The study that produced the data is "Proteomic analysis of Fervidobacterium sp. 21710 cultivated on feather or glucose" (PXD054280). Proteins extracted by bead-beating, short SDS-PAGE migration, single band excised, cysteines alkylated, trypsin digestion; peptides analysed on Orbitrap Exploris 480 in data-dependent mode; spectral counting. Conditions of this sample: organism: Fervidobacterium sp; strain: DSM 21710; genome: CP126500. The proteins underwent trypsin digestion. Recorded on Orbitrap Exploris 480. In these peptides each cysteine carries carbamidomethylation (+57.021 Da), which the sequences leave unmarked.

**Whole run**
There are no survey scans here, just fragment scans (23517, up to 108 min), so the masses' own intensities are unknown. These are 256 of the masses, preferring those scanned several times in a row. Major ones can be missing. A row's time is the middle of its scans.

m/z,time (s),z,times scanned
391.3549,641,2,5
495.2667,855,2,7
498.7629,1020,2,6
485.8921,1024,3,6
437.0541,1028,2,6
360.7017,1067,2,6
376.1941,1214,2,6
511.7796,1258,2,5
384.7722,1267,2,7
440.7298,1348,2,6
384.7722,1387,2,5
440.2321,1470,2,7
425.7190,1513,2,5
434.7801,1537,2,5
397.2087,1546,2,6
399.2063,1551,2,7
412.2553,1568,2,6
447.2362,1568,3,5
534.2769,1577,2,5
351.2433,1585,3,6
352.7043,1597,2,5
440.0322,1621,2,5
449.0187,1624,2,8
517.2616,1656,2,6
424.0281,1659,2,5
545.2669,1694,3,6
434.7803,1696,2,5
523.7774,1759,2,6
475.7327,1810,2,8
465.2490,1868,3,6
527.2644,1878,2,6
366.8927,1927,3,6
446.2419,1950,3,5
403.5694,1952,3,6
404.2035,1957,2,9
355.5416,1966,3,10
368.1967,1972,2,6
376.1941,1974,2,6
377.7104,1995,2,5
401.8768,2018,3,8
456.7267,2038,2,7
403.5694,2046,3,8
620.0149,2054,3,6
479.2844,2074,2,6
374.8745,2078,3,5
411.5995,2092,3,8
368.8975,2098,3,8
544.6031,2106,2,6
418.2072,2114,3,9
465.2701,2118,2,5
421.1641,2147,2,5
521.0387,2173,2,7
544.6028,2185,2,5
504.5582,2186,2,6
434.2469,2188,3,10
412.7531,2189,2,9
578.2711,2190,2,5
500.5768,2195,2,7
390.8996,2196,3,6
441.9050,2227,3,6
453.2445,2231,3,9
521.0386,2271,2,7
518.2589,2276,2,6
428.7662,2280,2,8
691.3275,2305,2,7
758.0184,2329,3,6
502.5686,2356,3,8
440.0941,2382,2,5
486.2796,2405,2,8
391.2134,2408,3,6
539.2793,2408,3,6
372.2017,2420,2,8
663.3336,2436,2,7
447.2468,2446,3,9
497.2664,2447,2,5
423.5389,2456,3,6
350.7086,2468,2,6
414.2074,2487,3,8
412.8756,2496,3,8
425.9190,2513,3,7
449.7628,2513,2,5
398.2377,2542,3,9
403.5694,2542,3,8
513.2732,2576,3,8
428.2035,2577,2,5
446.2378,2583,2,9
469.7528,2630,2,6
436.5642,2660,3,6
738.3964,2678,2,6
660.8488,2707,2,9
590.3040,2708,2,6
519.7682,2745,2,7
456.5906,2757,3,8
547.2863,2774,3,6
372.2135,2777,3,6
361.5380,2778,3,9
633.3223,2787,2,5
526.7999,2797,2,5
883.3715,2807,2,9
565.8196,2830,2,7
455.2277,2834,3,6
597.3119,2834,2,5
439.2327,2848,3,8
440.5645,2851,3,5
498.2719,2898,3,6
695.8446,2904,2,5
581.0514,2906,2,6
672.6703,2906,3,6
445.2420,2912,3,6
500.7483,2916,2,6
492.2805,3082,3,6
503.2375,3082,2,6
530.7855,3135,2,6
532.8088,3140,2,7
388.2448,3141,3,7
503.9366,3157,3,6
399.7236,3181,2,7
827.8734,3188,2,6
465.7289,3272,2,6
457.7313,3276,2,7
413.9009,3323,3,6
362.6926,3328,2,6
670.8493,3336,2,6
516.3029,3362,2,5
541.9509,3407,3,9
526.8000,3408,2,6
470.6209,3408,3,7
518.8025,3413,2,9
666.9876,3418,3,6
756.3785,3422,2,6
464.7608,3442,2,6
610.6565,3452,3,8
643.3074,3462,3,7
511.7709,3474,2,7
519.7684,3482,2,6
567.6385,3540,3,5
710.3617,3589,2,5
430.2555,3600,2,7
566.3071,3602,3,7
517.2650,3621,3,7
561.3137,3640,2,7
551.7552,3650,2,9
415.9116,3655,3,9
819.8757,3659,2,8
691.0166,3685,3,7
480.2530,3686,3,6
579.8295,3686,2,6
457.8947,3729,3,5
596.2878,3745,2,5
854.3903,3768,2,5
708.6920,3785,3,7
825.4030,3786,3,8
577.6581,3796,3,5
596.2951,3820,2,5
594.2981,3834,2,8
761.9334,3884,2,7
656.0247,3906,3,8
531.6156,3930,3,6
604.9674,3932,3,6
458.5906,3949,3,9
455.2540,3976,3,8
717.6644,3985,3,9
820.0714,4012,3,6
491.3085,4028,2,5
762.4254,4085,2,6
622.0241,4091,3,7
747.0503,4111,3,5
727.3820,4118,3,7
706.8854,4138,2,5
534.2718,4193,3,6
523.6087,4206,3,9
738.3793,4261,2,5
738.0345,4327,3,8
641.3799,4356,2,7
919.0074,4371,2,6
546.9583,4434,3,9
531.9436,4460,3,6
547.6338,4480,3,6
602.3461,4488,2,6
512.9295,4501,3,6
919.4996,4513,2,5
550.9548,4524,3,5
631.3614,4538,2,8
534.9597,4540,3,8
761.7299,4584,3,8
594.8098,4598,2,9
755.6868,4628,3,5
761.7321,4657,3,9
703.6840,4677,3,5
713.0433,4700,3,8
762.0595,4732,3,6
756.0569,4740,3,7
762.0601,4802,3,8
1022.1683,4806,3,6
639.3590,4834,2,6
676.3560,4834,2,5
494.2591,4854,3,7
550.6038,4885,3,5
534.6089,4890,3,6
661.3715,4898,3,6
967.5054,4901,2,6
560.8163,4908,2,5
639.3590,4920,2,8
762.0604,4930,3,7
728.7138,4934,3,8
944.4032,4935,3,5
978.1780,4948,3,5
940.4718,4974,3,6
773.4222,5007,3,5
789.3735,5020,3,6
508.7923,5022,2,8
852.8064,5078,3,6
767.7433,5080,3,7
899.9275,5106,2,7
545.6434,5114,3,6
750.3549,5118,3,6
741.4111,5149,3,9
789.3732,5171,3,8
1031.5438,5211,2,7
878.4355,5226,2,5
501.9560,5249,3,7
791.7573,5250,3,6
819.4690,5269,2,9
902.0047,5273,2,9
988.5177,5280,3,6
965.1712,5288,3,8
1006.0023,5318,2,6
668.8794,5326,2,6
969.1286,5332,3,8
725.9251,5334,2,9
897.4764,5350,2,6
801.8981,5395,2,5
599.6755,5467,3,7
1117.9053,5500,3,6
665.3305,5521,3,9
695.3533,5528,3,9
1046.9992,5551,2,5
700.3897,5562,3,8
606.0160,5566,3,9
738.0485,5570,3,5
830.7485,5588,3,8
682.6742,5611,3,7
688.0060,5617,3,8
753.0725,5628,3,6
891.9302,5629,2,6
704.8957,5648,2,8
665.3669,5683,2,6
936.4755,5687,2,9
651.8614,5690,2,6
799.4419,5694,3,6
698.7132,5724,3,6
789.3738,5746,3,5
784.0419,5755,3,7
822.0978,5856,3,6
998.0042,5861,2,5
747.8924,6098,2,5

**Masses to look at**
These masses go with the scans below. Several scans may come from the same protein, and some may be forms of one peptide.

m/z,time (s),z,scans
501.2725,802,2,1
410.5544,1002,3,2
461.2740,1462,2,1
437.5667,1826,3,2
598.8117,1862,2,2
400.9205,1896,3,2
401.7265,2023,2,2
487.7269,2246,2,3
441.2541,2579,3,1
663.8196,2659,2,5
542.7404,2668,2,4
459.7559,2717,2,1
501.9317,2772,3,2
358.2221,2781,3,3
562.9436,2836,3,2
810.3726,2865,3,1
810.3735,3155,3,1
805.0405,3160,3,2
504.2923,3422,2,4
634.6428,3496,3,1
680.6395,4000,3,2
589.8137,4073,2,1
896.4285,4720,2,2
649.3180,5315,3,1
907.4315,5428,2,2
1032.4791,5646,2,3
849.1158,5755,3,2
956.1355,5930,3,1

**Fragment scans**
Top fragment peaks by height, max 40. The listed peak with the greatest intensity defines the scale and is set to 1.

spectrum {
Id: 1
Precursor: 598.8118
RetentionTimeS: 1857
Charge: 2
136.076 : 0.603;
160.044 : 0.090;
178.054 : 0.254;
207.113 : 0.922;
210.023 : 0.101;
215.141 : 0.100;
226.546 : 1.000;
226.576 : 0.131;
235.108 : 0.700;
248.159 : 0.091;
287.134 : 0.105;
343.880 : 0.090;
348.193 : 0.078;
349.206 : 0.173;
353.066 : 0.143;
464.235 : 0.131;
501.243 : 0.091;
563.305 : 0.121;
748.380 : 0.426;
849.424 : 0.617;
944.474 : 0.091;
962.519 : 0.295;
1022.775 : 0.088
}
Rank 1: AYLTGQVDTTK (confidence 99%)
Interpreted peaks:
136.076,imm. Y
207.113,a(2)
215.141,LT internal
235.108,b(2)
248.159,y(2)
287.134,TGQ internal
348.193,b(3)
349.206,y(3)
464.235,y(4)
563.305,y(5)
748.380,y(7)
849.424,y(8)
962.519,y(9)

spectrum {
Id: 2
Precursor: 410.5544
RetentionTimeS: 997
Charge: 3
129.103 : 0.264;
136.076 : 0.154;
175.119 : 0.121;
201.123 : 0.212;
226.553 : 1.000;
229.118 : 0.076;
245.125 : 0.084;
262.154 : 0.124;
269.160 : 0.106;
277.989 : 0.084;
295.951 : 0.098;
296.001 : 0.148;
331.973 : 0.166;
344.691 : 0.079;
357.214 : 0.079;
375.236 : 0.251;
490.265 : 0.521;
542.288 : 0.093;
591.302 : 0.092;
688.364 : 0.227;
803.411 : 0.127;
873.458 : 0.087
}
Rank 1: VEKANPTDISR (confidence 99%)
Interpreted peaks:
175.119,y(1)
201.123,a(2)
229.118,b(2)
245.125,y(2)-17
262.154,y(2)
344.691,y(6)^2
357.214,b(3)
375.236,y(3)
490.265,y(4)
542.288,b(5)
591.302,y(5)
688.364,y(6)
873.458,y(8)

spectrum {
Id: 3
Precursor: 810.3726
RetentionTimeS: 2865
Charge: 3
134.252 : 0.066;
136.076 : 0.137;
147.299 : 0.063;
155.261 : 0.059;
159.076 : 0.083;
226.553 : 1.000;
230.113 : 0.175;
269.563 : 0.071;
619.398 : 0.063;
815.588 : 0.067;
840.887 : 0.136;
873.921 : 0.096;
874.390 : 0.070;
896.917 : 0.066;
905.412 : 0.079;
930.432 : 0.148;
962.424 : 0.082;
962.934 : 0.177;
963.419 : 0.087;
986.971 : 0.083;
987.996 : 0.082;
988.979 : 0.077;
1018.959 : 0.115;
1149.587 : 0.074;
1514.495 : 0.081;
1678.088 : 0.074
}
Rank 1: TGAYLNESGCGNVIASERPM[+15.9949]MR (confidence 45%); else TGAYLNESGCGNVIASERPMM[+15.9949]R (confidence 45%)
Interpreted peaks (top candidate):
136.076,imm. Y
159.076,b(2)
230.113,b(3)
840.887,y(15)^2
905.412,y(16)^2
930.432,y(17)-64^2
962.424,y(17)^2
986.971,y(18)-64^2
988.979,b(19)^2
1018.959,y(18)^2

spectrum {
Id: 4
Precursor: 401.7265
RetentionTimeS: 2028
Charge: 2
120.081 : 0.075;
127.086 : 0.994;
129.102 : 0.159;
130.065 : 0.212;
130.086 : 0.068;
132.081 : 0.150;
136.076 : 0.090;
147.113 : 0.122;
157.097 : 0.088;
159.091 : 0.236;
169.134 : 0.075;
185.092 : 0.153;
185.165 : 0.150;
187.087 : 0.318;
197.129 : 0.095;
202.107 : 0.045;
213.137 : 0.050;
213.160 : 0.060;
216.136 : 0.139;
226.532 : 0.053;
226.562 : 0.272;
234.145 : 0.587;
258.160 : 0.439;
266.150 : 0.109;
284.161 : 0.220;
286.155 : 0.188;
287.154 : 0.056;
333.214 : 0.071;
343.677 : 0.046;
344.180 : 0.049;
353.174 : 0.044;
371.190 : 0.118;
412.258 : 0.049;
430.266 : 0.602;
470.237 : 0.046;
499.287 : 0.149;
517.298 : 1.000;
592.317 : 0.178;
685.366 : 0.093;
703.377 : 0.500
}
Rank 1: VWSPVSK (confidence 99%)
Interpreted peaks:
129.102,y(1)-18
130.086,y(1)-17
147.113,y(1)
157.097,SP-28 internal
159.091,imm. W
169.134,PV-28 internal
185.092,SP internal
197.129,PV internal
216.136,y(2)-18
234.145,y(2)
258.160,a(2)
266.150,SPV-18 internal
284.161,SPV internal
286.155,b(2)
333.214,y(3)
343.677,y(6)-17^2
371.190,SPVS internal
412.258,y(4)-18
430.266,y(4)
470.237,b(4)
499.287,y(5)-18
517.298,y(5)
685.366,y(6)-18
703.377,y(6)

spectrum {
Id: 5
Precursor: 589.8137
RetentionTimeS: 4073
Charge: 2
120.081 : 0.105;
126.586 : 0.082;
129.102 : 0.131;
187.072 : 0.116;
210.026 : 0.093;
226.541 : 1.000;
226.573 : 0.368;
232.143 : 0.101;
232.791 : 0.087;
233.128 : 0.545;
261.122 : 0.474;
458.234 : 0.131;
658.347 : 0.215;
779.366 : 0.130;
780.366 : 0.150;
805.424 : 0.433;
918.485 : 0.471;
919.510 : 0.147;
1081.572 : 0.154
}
Rank 1: PYLFTVPEGR (confidence 99%)
Interpreted peaks:
120.081,imm. F
187.072,EG internal
232.143,y(2)
233.128,a(2)
261.122,b(2)
458.234,y(4)
658.347,y(6)
805.424,y(7)
1081.572,y(9)

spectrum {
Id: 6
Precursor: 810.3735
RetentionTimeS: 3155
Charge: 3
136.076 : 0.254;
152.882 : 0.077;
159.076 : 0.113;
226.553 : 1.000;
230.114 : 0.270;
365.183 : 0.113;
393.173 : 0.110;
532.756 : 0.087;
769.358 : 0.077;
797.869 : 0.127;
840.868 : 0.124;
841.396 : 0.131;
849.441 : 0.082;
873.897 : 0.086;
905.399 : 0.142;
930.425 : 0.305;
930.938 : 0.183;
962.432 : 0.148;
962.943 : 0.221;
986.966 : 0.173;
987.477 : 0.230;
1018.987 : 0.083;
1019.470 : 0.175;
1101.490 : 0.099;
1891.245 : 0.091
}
Rank 1: TGAYLNESGCGNVIASERPM[+15.9949]MR (confidence 45%); else TGAYLNESGCGNVIASERPMM[+15.9949]R (confidence 45%)
Interpreted peaks (top candidate):
136.076,imm. Y
159.076,b(2)
230.114,b(3)
365.183,a(4)
393.173,b(4)
840.868,y(15)^2
905.399,y(16)^2
930.425,y(17)-64^2
962.432,y(17)^2
986.966,y(18)-64^2
1018.987,y(18)^2

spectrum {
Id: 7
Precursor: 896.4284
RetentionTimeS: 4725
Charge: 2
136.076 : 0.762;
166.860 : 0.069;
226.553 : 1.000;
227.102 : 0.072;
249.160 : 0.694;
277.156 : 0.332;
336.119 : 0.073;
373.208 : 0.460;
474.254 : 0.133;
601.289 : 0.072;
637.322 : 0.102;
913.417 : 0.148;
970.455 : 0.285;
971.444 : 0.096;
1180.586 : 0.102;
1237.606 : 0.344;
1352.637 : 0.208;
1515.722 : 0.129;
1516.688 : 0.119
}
Rank 1: IYYDGPLGFEYTPEK (confidence 99%)
Interpreted peaks:
136.076,imm. Y
227.102,PE internal
249.160,a(2)
277.156,b(2)
336.119,YDG internal
373.208,y(3)
474.254,y(4)
637.322,y(5)
913.417,y(7)
970.455,y(8)
1180.586,y(10)
1237.606,y(11)
1352.637,y(12)
1515.722,y(13)
1516.688,b(13)

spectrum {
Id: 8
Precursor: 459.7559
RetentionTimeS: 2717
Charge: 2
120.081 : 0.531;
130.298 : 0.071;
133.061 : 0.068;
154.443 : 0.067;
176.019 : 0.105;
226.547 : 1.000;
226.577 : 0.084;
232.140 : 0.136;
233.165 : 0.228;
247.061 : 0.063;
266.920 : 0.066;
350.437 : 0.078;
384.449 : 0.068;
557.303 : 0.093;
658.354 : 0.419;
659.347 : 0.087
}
Rank 1: LFTVPEGR (confidence 75%); else none of these (confidence 25%)
Interpreted peaks:
120.081,imm. F
232.140,y(2)
233.165,a(2)
557.303,y(5)
658.354,y(6)

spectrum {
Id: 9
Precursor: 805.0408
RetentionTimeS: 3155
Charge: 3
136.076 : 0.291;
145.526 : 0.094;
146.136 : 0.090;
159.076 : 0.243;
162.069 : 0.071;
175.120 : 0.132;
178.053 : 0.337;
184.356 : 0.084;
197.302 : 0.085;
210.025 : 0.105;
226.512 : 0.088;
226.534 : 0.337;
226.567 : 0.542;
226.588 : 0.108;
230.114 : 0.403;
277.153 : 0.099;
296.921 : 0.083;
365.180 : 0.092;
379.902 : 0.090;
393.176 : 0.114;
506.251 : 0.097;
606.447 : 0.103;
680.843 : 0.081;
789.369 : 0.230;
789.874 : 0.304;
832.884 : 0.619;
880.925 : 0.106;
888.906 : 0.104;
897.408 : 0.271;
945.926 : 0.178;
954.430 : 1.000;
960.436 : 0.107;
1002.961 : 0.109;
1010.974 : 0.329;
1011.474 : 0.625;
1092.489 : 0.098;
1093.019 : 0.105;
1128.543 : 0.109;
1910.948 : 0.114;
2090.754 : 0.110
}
Rank 1: TGAYLNESGCGNVIASERPMMR (confidence 90%)
Interpreted peaks:
136.076,imm. Y
159.076,b(2)
175.120,y(1)
230.114,b(3)
277.153,YL internal
365.180,a(4)
393.176,b(4)
506.251,b(5)
680.843,y(12)^2
789.369,y(14)^2
789.874,y(14)^2 M+1
832.884,y(15)^2
888.906,y(16)-17^2
897.408,y(16)^2
945.926,y(17)-17^2
954.430,y(17)^2
960.436,y(8)-17
1010.974,y(18)^2
1011.474,y(18)^2 M+1
1092.489,y(19)^2

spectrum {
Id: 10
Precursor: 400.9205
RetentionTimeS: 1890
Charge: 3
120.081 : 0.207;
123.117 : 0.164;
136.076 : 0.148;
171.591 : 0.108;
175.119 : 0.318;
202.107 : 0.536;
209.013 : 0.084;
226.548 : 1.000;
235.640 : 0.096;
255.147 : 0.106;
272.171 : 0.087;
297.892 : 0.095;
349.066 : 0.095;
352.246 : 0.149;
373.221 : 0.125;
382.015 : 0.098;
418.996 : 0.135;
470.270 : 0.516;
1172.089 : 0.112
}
Rank 1: KKLTFLPTPR (confidence 90%)
Interpreted peaks:
120.081,imm. F
175.119,y(1)
235.640,y(4)^2
255.147,y(2)-17
272.171,y(2)
373.221,y(3)
470.270,y(4)

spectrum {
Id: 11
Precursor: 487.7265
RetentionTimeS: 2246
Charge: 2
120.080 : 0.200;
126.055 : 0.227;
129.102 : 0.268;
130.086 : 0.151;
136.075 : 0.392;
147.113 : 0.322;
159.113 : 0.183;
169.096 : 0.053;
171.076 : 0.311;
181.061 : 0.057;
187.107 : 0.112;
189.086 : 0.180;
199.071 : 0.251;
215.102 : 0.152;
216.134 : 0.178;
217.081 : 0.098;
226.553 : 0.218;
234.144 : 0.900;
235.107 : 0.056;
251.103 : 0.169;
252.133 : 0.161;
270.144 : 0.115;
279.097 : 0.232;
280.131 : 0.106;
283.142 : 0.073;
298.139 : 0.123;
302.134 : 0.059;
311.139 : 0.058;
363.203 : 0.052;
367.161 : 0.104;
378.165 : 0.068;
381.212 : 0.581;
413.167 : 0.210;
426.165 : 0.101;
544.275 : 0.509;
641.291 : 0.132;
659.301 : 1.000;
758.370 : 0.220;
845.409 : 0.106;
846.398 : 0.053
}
Rank 1: ESVDYFSK (confidence 99%)
Interpreted peaks:
120.080,imm. F
129.102,y(1)-18
130.086,y(1)-17
136.075,imm. Y
147.113,y(1)
159.113,SV-28 internal
169.096,SV-18 internal
187.107,SV internal
189.086,a(2)
199.071,b(2)-18
215.102,VD internal
216.134,y(2)-18
217.081,b(2)
234.144,y(2)
235.107,FS internal
251.103,DY-28 internal
279.097,DY internal
283.142,YF-28 internal
298.139,b(3)-18
302.134,SVD internal
311.139,YF internal
363.203,y(3)-18
378.165,VDY internal
381.212,y(3)
413.167,b(4)-18
426.165,DYF internal
544.275,y(4)
641.291,y(5)-18
659.301,y(5)
758.370,y(6)
845.409,y(7)

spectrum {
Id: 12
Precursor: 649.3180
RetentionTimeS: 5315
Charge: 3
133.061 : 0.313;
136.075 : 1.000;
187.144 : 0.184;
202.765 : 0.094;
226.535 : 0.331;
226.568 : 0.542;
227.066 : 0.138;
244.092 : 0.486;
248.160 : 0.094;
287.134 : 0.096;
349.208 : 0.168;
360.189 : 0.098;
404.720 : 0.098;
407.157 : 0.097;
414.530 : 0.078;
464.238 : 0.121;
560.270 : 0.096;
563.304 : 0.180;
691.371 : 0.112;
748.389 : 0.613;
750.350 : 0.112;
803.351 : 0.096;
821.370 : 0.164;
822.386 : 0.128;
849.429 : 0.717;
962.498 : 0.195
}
Relative to scan 1, the neutral mass is about 749.32 Da heavier. Shared peaks include scan 1's y(2), y(3), y(4), y(5), y(7), y(8) and y(9).
Rank 1: DQYTIEAYLTGQVDTTK (confidence 99%)
Interpreted peaks:
136.075,imm. Y
227.066,b(2)-17
244.092,b(2)
248.160,y(2)
287.134,TGQ internal
349.208,y(3)
407.157,b(3)
464.238,y(4)
563.304,y(5)
691.371,y(6)
748.389,y(7)
803.351,b(7)-18
821.370,b(7)
849.429,y(8)
962.498,y(9)

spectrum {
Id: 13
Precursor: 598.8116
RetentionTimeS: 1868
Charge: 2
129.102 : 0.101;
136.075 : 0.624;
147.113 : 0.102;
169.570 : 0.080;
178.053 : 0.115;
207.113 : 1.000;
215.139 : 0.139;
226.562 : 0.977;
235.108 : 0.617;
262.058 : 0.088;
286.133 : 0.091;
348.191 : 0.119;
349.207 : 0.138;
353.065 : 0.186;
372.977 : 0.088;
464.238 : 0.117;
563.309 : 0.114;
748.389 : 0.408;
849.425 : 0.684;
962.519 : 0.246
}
The same precursor as scan 1 and at about the same time. Recurring here: scan 1's b(2), b(3), y(3), y(4), y(5), y(7), y(8) and y(9).
Rank 1: AYLTGQVDTTK (confidence 99%)
Interpreted peaks:
129.102,y(1)-18
136.075,imm. Y
147.113,y(1)
207.113,a(2)
215.139,LT internal
235.108,b(2)
348.191,b(3)
349.207,y(3)
464.238,y(4)
563.309,y(5)
748.389,y(7)
849.425,y(8)
962.519,y(9)

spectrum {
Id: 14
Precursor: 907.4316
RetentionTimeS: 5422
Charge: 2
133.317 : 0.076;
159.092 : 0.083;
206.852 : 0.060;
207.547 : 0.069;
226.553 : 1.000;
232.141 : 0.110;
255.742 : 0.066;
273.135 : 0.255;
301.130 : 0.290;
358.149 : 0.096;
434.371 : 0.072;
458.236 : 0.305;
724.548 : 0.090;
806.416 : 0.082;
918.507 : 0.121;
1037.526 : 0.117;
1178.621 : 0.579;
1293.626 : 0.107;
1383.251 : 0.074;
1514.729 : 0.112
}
Rank 1: NWGYDPYLFTVPEGR (confidence 99%)
Interpreted peaks:
159.092,imm. W
232.141,y(2)
273.135,a(2)
301.130,b(2)
358.149,b(3)
458.236,y(4)
918.507,y(8)
1178.621,y(10)
1293.626,y(11)

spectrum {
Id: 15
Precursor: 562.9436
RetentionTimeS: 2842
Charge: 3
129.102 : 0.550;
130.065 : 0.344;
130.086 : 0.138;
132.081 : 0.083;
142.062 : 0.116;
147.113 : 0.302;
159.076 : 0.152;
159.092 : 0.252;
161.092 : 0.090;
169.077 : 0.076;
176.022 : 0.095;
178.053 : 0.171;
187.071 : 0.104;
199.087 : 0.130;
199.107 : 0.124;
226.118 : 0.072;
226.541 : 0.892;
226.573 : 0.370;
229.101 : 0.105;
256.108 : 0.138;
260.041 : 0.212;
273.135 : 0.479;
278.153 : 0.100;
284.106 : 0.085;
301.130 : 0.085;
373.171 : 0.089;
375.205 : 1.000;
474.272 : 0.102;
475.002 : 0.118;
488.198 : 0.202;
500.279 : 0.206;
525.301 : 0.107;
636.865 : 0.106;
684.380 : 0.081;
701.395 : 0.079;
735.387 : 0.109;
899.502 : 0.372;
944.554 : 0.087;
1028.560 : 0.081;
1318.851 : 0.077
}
Rank 1: NWDDKEPTQVVPMK (confidence 99%)
Interpreted peaks:
129.102,y(1)-18
130.086,y(1)-17
147.113,y(1)
159.092,imm. W
273.135,a(2)
278.153,y(2)
284.106,b(2)-17
301.130,b(2)
373.171,DKE internal
375.205,y(3)
474.272,y(4)
488.198,DDKE internal
525.301,PTQVV internal
684.380,y(6)-17
701.395,y(6)
899.502,y(8)

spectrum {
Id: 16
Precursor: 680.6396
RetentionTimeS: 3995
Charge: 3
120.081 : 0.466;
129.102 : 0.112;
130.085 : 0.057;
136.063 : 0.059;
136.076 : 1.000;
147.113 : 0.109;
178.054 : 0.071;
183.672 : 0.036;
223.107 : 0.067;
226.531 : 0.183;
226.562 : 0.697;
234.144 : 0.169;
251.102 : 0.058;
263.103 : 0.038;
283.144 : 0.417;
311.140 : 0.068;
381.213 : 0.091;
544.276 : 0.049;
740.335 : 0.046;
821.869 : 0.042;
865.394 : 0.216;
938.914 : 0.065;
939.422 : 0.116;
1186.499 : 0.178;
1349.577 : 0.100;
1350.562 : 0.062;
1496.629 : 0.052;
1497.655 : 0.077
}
Against scan 11, this peptide measures about 1065.46 Da heavier. Shared peaks include scan 11's y(1), y(2), y(3) and y(4).
Rank 1: YFSYGEYRESVDYFSK (confidence 99%)
Interpreted peaks:
120.081,imm. F
129.102,y(1)-18
130.085,y(1)-17
136.076,imm. Y
147.113,y(1)
223.107,SY-28 internal
234.144,y(2)
251.102,SY internal
283.144,a(2)
311.140,b(2)
381.213,y(3)
544.276,y(4)
740.335,y(12)^2
821.869,y(13)^2
865.394,y(14)^2
938.914,y(15)^2
939.422,y(15)^2 M+1
1496.629,b(12)

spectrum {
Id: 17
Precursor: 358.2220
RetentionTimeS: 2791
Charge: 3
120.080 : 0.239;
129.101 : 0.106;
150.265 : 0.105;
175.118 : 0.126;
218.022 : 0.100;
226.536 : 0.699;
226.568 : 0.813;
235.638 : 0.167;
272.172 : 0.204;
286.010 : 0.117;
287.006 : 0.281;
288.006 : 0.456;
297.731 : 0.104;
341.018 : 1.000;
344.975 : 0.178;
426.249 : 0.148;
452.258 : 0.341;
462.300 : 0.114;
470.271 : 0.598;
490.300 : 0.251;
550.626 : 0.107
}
Compared with scan 10, the neutral mass is about 128.10 Da lighter. The peaks in common include scan 10's y(1), y(2), y(4) and y(4)^2.
Rank 1: KLTFLPTPR (confidence 99%)
Interpreted peaks:
120.080,imm. F
175.118,y(1)
235.638,y(4)^2
272.172,y(2)
452.258,y(4)-18
470.271,y(4)
490.300,b(4)

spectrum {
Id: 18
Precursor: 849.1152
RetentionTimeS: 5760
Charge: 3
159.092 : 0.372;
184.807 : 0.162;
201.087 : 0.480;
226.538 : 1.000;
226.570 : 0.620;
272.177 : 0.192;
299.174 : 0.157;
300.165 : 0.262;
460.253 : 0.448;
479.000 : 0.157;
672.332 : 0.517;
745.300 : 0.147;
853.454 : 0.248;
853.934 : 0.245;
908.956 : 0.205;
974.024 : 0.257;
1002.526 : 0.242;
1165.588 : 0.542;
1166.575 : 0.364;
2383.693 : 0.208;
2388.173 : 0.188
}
Rank 1: AEVWLLQGIEQIYTTKPDTSPR (confidence 90%)
Interpreted peaks:
159.092,imm. W
201.087,b(2)
272.177,y(2)
299.174,LQG internal
460.253,y(4)
672.332,y(6)
853.454,y(15)^2
908.956,y(16)-17^2
974.024,y(17)^2
1002.526,y(9)
1165.588,y(10)

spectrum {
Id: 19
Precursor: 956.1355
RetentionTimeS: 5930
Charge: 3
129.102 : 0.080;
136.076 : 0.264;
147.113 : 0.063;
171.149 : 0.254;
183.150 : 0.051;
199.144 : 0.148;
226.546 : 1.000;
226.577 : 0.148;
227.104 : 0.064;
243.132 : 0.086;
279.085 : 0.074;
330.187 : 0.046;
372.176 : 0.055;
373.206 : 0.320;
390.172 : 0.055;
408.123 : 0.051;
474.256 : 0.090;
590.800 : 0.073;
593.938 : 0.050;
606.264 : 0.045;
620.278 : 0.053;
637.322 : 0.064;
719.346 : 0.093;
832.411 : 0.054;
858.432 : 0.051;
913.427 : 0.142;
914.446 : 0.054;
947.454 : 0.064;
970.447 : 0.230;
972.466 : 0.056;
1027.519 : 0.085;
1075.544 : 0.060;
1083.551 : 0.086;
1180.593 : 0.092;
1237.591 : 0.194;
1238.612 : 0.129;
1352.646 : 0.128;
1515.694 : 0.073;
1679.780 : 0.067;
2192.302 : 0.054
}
Rank 1: VIMMEILDKIYYDGPLGFEYTPEK selected as M+2 (confidence 90%)
Interpreted peaks:
129.102,y(1)-18
136.076,imm. Y
147.113,y(1)
373.206,y(3)
474.256,y(4)
590.800,y(10)^2
637.322,y(5)
913.427,y(7)
970.447,y(8)
1083.551,y(9)
1180.593,y(10)
1237.591,y(11)
1352.646,y(12)
1515.694,y(13)

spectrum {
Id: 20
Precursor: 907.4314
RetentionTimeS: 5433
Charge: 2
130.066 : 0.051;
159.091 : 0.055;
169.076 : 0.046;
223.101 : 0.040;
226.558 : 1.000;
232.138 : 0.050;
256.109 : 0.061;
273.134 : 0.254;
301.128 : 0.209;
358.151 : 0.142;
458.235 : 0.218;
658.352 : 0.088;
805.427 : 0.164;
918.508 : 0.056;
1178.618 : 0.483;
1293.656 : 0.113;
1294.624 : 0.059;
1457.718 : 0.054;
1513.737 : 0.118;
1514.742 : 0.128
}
Same precursor as scan 14 and at about the same time. Shared peaks include scan 14's b(2), b(3), y(2), y(4), y(8) and y(10).
Rank 1: NWGYDPYLFTVPEGR (confidence 99%)
Interpreted peaks:
159.091,imm. W
232.138,y(2)
273.134,a(2)
301.128,b(2)
358.151,b(3)
458.235,y(4)
658.352,y(6)
805.427,y(7)
918.508,y(8)
1178.618,y(10)
1293.656,y(11)
1513.737,y(13)
1514.742,y(13) M+1

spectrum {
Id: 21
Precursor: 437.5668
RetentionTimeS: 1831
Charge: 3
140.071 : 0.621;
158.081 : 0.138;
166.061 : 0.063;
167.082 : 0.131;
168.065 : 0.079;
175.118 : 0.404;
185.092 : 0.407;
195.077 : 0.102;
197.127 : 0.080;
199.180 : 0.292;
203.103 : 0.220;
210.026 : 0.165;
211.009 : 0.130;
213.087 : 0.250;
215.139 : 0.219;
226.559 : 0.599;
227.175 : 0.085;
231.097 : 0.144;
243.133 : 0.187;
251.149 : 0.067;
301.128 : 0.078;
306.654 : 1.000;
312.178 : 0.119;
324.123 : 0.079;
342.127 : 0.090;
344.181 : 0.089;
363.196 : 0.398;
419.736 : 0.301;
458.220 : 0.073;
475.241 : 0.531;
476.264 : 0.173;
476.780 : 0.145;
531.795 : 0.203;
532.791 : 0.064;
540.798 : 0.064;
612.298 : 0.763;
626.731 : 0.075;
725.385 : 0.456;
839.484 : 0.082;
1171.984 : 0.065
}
Rank 1: ETELIIHYHR (confidence 99%)
Interpreted peaks:
175.118,y(1)
199.180,LI-28 internal
203.103,a(2)
213.087,b(2)-18
215.139,EL-28 internal
227.175,LI internal
231.097,b(2)
243.133,EL internal
251.149,IH internal
301.128,HY internal
306.654,y(4)^2
312.178,y(2)
342.127,b(3)-18
344.181,TEL internal
363.196,y(5)^2
419.736,y(6)^2
475.241,y(3)
531.795,y(8)-18^2
540.798,y(8)^2
612.298,y(4)
725.385,y(5)

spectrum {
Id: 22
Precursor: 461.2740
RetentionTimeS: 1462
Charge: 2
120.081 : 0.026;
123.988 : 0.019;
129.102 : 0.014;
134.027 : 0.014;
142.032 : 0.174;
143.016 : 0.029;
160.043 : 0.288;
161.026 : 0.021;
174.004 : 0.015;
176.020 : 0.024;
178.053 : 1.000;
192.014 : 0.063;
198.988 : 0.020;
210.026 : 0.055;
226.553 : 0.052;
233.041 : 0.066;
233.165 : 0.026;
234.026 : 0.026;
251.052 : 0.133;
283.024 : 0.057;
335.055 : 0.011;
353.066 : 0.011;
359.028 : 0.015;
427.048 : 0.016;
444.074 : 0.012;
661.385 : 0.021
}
Rank 1: FITIKDGK (confidence 60%); else none of these (confidence 40%)
Interpreted peaks:
120.081,imm. F
129.102,y(1)-18
233.165,a(2)
661.385,y(6)

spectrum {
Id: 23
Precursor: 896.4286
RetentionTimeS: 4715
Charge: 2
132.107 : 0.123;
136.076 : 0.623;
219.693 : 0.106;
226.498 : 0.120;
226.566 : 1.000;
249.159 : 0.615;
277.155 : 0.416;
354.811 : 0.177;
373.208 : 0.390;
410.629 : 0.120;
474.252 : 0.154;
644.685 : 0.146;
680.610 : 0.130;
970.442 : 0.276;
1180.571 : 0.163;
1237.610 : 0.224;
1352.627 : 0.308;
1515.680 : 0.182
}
Same precursor as scan 7 and at about the same time. Shared peaks include that scan's b(2), y(3), y(4), y(8), y(10), y(11) and y(12).
Rank 1: IYYDGPLGFEYTPEK (confidence 99%)
Interpreted peaks:
136.076,imm. Y
249.159,a(2)
277.155,b(2)
373.208,y(3)
474.252,y(4)
970.442,y(8)
1180.571,y(10)
1237.610,y(11)
1352.627,y(12)
1515.680,y(13)

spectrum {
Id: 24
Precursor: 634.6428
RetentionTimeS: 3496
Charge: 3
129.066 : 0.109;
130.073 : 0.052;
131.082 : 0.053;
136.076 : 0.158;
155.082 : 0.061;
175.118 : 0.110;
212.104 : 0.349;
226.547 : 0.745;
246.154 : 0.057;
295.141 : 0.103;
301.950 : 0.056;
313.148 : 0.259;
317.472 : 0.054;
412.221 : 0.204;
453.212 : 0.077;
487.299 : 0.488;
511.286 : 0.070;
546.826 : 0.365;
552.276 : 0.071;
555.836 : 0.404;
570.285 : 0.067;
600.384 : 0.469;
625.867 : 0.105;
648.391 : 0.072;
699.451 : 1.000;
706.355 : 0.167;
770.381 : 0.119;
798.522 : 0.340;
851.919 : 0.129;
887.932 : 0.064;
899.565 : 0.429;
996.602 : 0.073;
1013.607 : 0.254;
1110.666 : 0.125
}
Rank 1: GAAYQFTERDDFGVVAR (confidence 90%)
Interpreted peaks:
129.066,b(2)
136.076,imm. Y
175.118,y(1)
246.154,y(2)
648.391,y(6)
706.355,y(12)^2
770.381,y(13)^2
851.919,y(14)^2

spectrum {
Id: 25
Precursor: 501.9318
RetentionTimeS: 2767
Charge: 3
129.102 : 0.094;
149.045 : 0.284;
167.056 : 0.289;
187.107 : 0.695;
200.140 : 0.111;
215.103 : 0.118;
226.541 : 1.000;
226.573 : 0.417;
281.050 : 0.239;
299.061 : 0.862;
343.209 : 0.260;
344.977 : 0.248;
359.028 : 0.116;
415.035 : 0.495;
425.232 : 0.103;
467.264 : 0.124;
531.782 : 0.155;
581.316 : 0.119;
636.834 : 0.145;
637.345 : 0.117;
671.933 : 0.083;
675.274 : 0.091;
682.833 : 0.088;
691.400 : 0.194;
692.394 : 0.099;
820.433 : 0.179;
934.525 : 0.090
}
Rank 1: DVQVEIEGYKPAR (confidence 99%)
Interpreted peaks:
187.107,a(2)
215.103,b(2)
343.209,y(3)
467.264,y(8)^2
531.782,y(9)^2
581.316,y(10)^2
636.834,y(11)-17^2
691.400,y(6)
820.433,y(7)

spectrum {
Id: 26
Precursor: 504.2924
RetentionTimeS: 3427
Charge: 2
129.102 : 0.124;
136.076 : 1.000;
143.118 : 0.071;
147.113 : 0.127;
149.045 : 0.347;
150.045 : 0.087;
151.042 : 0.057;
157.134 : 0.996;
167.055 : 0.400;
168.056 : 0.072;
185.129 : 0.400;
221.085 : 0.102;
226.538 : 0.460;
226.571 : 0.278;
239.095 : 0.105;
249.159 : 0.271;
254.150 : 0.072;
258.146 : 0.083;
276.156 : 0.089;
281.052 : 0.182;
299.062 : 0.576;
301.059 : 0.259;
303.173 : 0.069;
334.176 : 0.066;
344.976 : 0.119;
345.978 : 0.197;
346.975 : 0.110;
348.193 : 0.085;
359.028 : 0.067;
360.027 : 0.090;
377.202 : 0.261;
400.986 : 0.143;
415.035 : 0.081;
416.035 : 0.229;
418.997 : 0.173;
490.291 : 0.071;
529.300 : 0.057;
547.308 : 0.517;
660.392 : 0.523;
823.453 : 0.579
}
Rank 1: ALYLGLTEK (confidence 99%)
Interpreted peaks:
129.102,y(1)-18
136.076,imm. Y
147.113,y(1)
157.134,a(2)
185.129,b(2)
258.146,y(2)-18
276.156,y(2)
334.176,YLG internal
348.193,b(3)
377.202,y(3)
490.291,y(4)
529.300,y(5)-18
547.308,y(5)
660.392,y(6)
823.453,y(7)

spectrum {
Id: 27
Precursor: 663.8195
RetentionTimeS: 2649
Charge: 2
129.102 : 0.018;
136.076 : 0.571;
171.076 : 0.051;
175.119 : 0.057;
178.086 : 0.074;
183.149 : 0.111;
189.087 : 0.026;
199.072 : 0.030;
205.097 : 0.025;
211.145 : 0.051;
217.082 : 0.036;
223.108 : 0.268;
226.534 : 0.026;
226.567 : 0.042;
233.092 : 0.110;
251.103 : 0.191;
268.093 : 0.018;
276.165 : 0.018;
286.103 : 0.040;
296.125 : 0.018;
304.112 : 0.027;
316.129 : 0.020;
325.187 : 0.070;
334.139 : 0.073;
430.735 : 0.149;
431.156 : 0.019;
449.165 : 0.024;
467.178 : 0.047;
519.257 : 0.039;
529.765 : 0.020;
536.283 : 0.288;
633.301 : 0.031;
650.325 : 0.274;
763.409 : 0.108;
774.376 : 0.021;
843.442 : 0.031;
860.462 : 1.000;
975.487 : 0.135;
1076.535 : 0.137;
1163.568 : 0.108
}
Rank 1: YSTDPINPYTR (confidence 99%)
Interpreted peaks:
136.076,imm. Y
171.076,ST-18 internal
175.119,y(1)
183.149,PI-28 internal
189.087,ST internal
199.072,TD-18 internal
211.145,PI internal
217.082,TD internal
223.108,a(2)
233.092,b(2)-18
251.103,b(2)
276.165,y(2)
286.103,STD-18 internal
304.112,STD internal
325.187,PIN internal
334.139,b(3)-18
430.735,y(7)^2
449.165,b(4)-18
467.178,b(4)
519.257,y(4)-17
529.765,y(9)-18^2
536.283,y(4)
633.301,y(5)-17
650.325,y(5)
763.409,y(6)
843.442,y(7)-17
860.462,y(7)
975.487,y(8)
1076.535,y(9)
1163.568,y(10)

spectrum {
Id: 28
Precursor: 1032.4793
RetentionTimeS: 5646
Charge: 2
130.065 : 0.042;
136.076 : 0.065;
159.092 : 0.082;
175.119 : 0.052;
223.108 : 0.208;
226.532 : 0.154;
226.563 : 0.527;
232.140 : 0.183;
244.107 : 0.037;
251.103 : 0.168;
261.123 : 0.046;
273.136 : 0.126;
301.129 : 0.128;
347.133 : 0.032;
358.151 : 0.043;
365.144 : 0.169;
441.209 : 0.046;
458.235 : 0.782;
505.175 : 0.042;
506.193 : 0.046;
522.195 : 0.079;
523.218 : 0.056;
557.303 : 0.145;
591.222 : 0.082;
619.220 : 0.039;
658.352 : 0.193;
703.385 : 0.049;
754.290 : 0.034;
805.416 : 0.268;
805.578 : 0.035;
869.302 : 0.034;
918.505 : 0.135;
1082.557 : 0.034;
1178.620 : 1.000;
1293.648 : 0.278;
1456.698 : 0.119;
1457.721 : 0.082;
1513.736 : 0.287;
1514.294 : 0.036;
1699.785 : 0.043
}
Compared with scan 14, this peptide measures about 250.10 Da heavier. Recurring here: that scan's y(2), y(4), y(8), y(10) and y(11).
Rank 1: SYNWGYDPYLFTVPEGR (confidence 99%)
Interpreted peaks:
136.076,imm. Y
159.092,imm. W
175.119,y(1)
223.108,a(2)
232.140,y(2)
244.107,WG internal
251.103,b(2)
261.123,PY internal
273.136,NW-28 internal
301.129,NW internal
347.133,b(3)-18
358.151,NWG internal
365.144,b(3)
441.209,y(4)-17
458.235,y(4)
522.195,WGYD internal
557.303,y(5)
591.222,b(5)-17
658.352,y(6)
754.290,b(6)-17
805.416,y(7)
869.302,b(7)-17
918.505,y(8)
1178.620,y(10)
1293.648,y(11)
1456.698,y(12)
1513.736,y(13)
1699.785,y(14)

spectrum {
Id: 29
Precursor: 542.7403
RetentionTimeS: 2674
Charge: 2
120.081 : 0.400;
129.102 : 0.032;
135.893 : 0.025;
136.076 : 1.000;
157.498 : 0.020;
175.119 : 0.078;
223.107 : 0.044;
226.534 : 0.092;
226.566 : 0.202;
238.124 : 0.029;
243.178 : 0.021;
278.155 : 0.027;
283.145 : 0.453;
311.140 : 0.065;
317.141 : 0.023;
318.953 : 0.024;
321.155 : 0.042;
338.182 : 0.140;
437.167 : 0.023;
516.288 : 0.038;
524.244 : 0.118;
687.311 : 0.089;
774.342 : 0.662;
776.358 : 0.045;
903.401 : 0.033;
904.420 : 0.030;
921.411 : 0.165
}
Rank 1: YFSYGEYR (confidence 99%)
Interpreted peaks:
120.081,imm. F
136.076,imm. Y
175.119,y(1)
283.145,a(2)
311.140,b(2)
321.155,y(2)-17
338.182,y(2)
437.167,SYGE internal
524.244,y(4)
687.311,y(5)
774.342,y(6)
903.401,y(7)-18
921.411,y(7)

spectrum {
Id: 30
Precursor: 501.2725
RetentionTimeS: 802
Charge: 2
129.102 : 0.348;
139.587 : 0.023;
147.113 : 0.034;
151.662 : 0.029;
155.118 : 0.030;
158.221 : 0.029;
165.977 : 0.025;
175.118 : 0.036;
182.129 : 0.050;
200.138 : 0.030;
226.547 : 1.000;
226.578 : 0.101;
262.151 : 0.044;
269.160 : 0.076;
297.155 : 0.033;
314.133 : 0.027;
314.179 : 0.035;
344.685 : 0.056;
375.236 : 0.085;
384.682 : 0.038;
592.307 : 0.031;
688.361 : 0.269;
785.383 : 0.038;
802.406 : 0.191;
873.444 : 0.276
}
Against scan 2, this peptide measures about 228.11 Da lighter. The peaks in common include that scan's y(1), y(2), y(3), y(6), y(6)^2 and y(8). Moved by the same mass: scan 2's b(5) to 314.179 (b(3) here).
Rank 1: KANPTDISR (confidence 99%)
Interpreted peaks:
175.118,y(1)
182.129,b(2)-18
200.138,b(2)
262.151,y(2)
297.155,b(3)-17
314.133,PTD internal
314.179,b(3)
344.685,y(6)^2
375.236,y(3)
688.361,y(6)
785.383,y(7)-17
802.406,y(7)
873.444,y(8)

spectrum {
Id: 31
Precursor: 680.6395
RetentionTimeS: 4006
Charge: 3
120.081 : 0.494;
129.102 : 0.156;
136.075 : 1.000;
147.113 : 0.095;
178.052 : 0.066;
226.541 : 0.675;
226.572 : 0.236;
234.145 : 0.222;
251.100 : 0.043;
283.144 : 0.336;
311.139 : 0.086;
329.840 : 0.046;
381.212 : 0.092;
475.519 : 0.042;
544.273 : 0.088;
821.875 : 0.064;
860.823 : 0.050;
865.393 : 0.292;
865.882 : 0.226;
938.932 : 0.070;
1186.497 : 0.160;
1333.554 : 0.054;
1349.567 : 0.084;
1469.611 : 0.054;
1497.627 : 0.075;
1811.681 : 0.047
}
Same precursor as scan 16 and at about the same time. Shared peaks include scan 16's b(2), y(1), y(2), y(3), y(4), y(13)^2, y(14)^2 and y(15)^2.
Rank 1: YFSYGEYRESVDYFSK (confidence 90%)
Interpreted peaks:
120.081,imm. F
129.102,y(1)-18
136.075,imm. Y
147.113,y(1)
234.145,y(2)
283.144,a(2)
311.139,b(2)
381.212,y(3)
544.273,y(4)
821.875,y(13)^2
865.393,y(14)^2
938.932,y(15)^2

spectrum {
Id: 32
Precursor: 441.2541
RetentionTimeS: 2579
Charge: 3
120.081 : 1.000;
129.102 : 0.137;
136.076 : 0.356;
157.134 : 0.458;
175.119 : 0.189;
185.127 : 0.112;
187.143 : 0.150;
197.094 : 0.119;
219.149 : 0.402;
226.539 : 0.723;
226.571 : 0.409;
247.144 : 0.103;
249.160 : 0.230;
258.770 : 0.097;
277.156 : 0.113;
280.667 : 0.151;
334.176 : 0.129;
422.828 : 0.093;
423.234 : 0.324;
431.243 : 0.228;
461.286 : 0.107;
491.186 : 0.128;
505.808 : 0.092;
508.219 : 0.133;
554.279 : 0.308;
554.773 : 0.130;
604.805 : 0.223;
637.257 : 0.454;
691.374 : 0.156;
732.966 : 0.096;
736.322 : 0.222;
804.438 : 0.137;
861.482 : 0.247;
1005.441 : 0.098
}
Compared with scan 26, this peptide measures about 314.17 Da heavier. The peaks in common include scan 26's b(2). Moved by the same mass: scan 26's y(1) to 461.286 (y(4) here), y(3) to 691.374 (y(6) here).
Rank 1: ALYLGLTEKGTR (confidence 90%)
Interpreted peaks:
136.076,imm. Y
157.134,a(2)
175.119,y(1)
185.127,b(2)
334.176,YLG internal
431.243,y(8)^2
461.286,y(4)
691.374,y(6)
861.482,b(8)

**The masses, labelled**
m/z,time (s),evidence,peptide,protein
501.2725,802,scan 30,KANPTDISR,pulA
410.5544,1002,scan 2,VEKANPTDISR,pulA
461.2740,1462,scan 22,FITIKDGK (uncertain),"pulA, if the peptide is right"
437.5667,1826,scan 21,ETELIIHYHR,pulA
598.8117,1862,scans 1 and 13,AYLTGQVDTTK,pulA
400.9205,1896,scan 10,KKLTFLPTPR,a variant or close relative of pulA
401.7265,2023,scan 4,VWSPVSK,pulA
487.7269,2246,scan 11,ESVDYFSK,pulA
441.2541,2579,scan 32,ALYLGLTEKGTR,pulA
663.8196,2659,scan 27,YSTDPINPYTR,pulA
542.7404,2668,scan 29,YFSYGEYR,pulA
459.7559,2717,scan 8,LFTVPEGR (uncertain),"pulA, if the peptide is right"
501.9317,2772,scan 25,DVQVEIEGYKPAR,pulA
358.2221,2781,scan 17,KLTFLPTPR,a variant or close relative of pulA
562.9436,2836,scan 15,NWDDKEPTQVVPMK,pulA
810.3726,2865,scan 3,TGAYLNESGCGNVIASERPM[+15.9949]MR (site uncertain),pulA
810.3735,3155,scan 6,TGAYLNESGCGNVIASERPM[+15.9949]MR (site uncertain),pulA
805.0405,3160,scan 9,TGAYLNESGCGNVIASERPMMR,pulA
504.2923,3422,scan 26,ALYLGLTEK,pulA
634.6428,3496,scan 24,GAAYQFTERDDFGVVAR,a variant or close relative of pulA
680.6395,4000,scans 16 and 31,YFSYGEYRESVDYFSK,pulA
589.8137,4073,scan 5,PYLFTVPEGR,pulA
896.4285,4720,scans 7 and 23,IYYDGPLGFEYTPEK,pulA
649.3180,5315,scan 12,DQYTIEAYLTGQVDTTK,pulA
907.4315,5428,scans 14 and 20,NWGYDPYLFTVPEGR,pulA
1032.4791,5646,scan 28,SYNWGYDPYLFTVPEGR,pulA
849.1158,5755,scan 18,AEVWLLQGIEQIYTTKPDTSPR,pulA
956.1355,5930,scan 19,VIMMEILDKIYYDGPLGFEYTPEK selected as M+2,pulA

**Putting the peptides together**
- Scans 1, 2, 3, 4, 5, 6, 7, 9, 10, 11, 12, 13, 14, 15, 16, 17, 18, 19, 20, 21, 23, 24, 25, 26, 27, 28, 29, 30, 31 and 32: 24 peptides of pullulanase (pulA, Q9XDB5, Fervidobacterium pennivorans) or of its close relatives. Scans 8 and 22 may belong here too.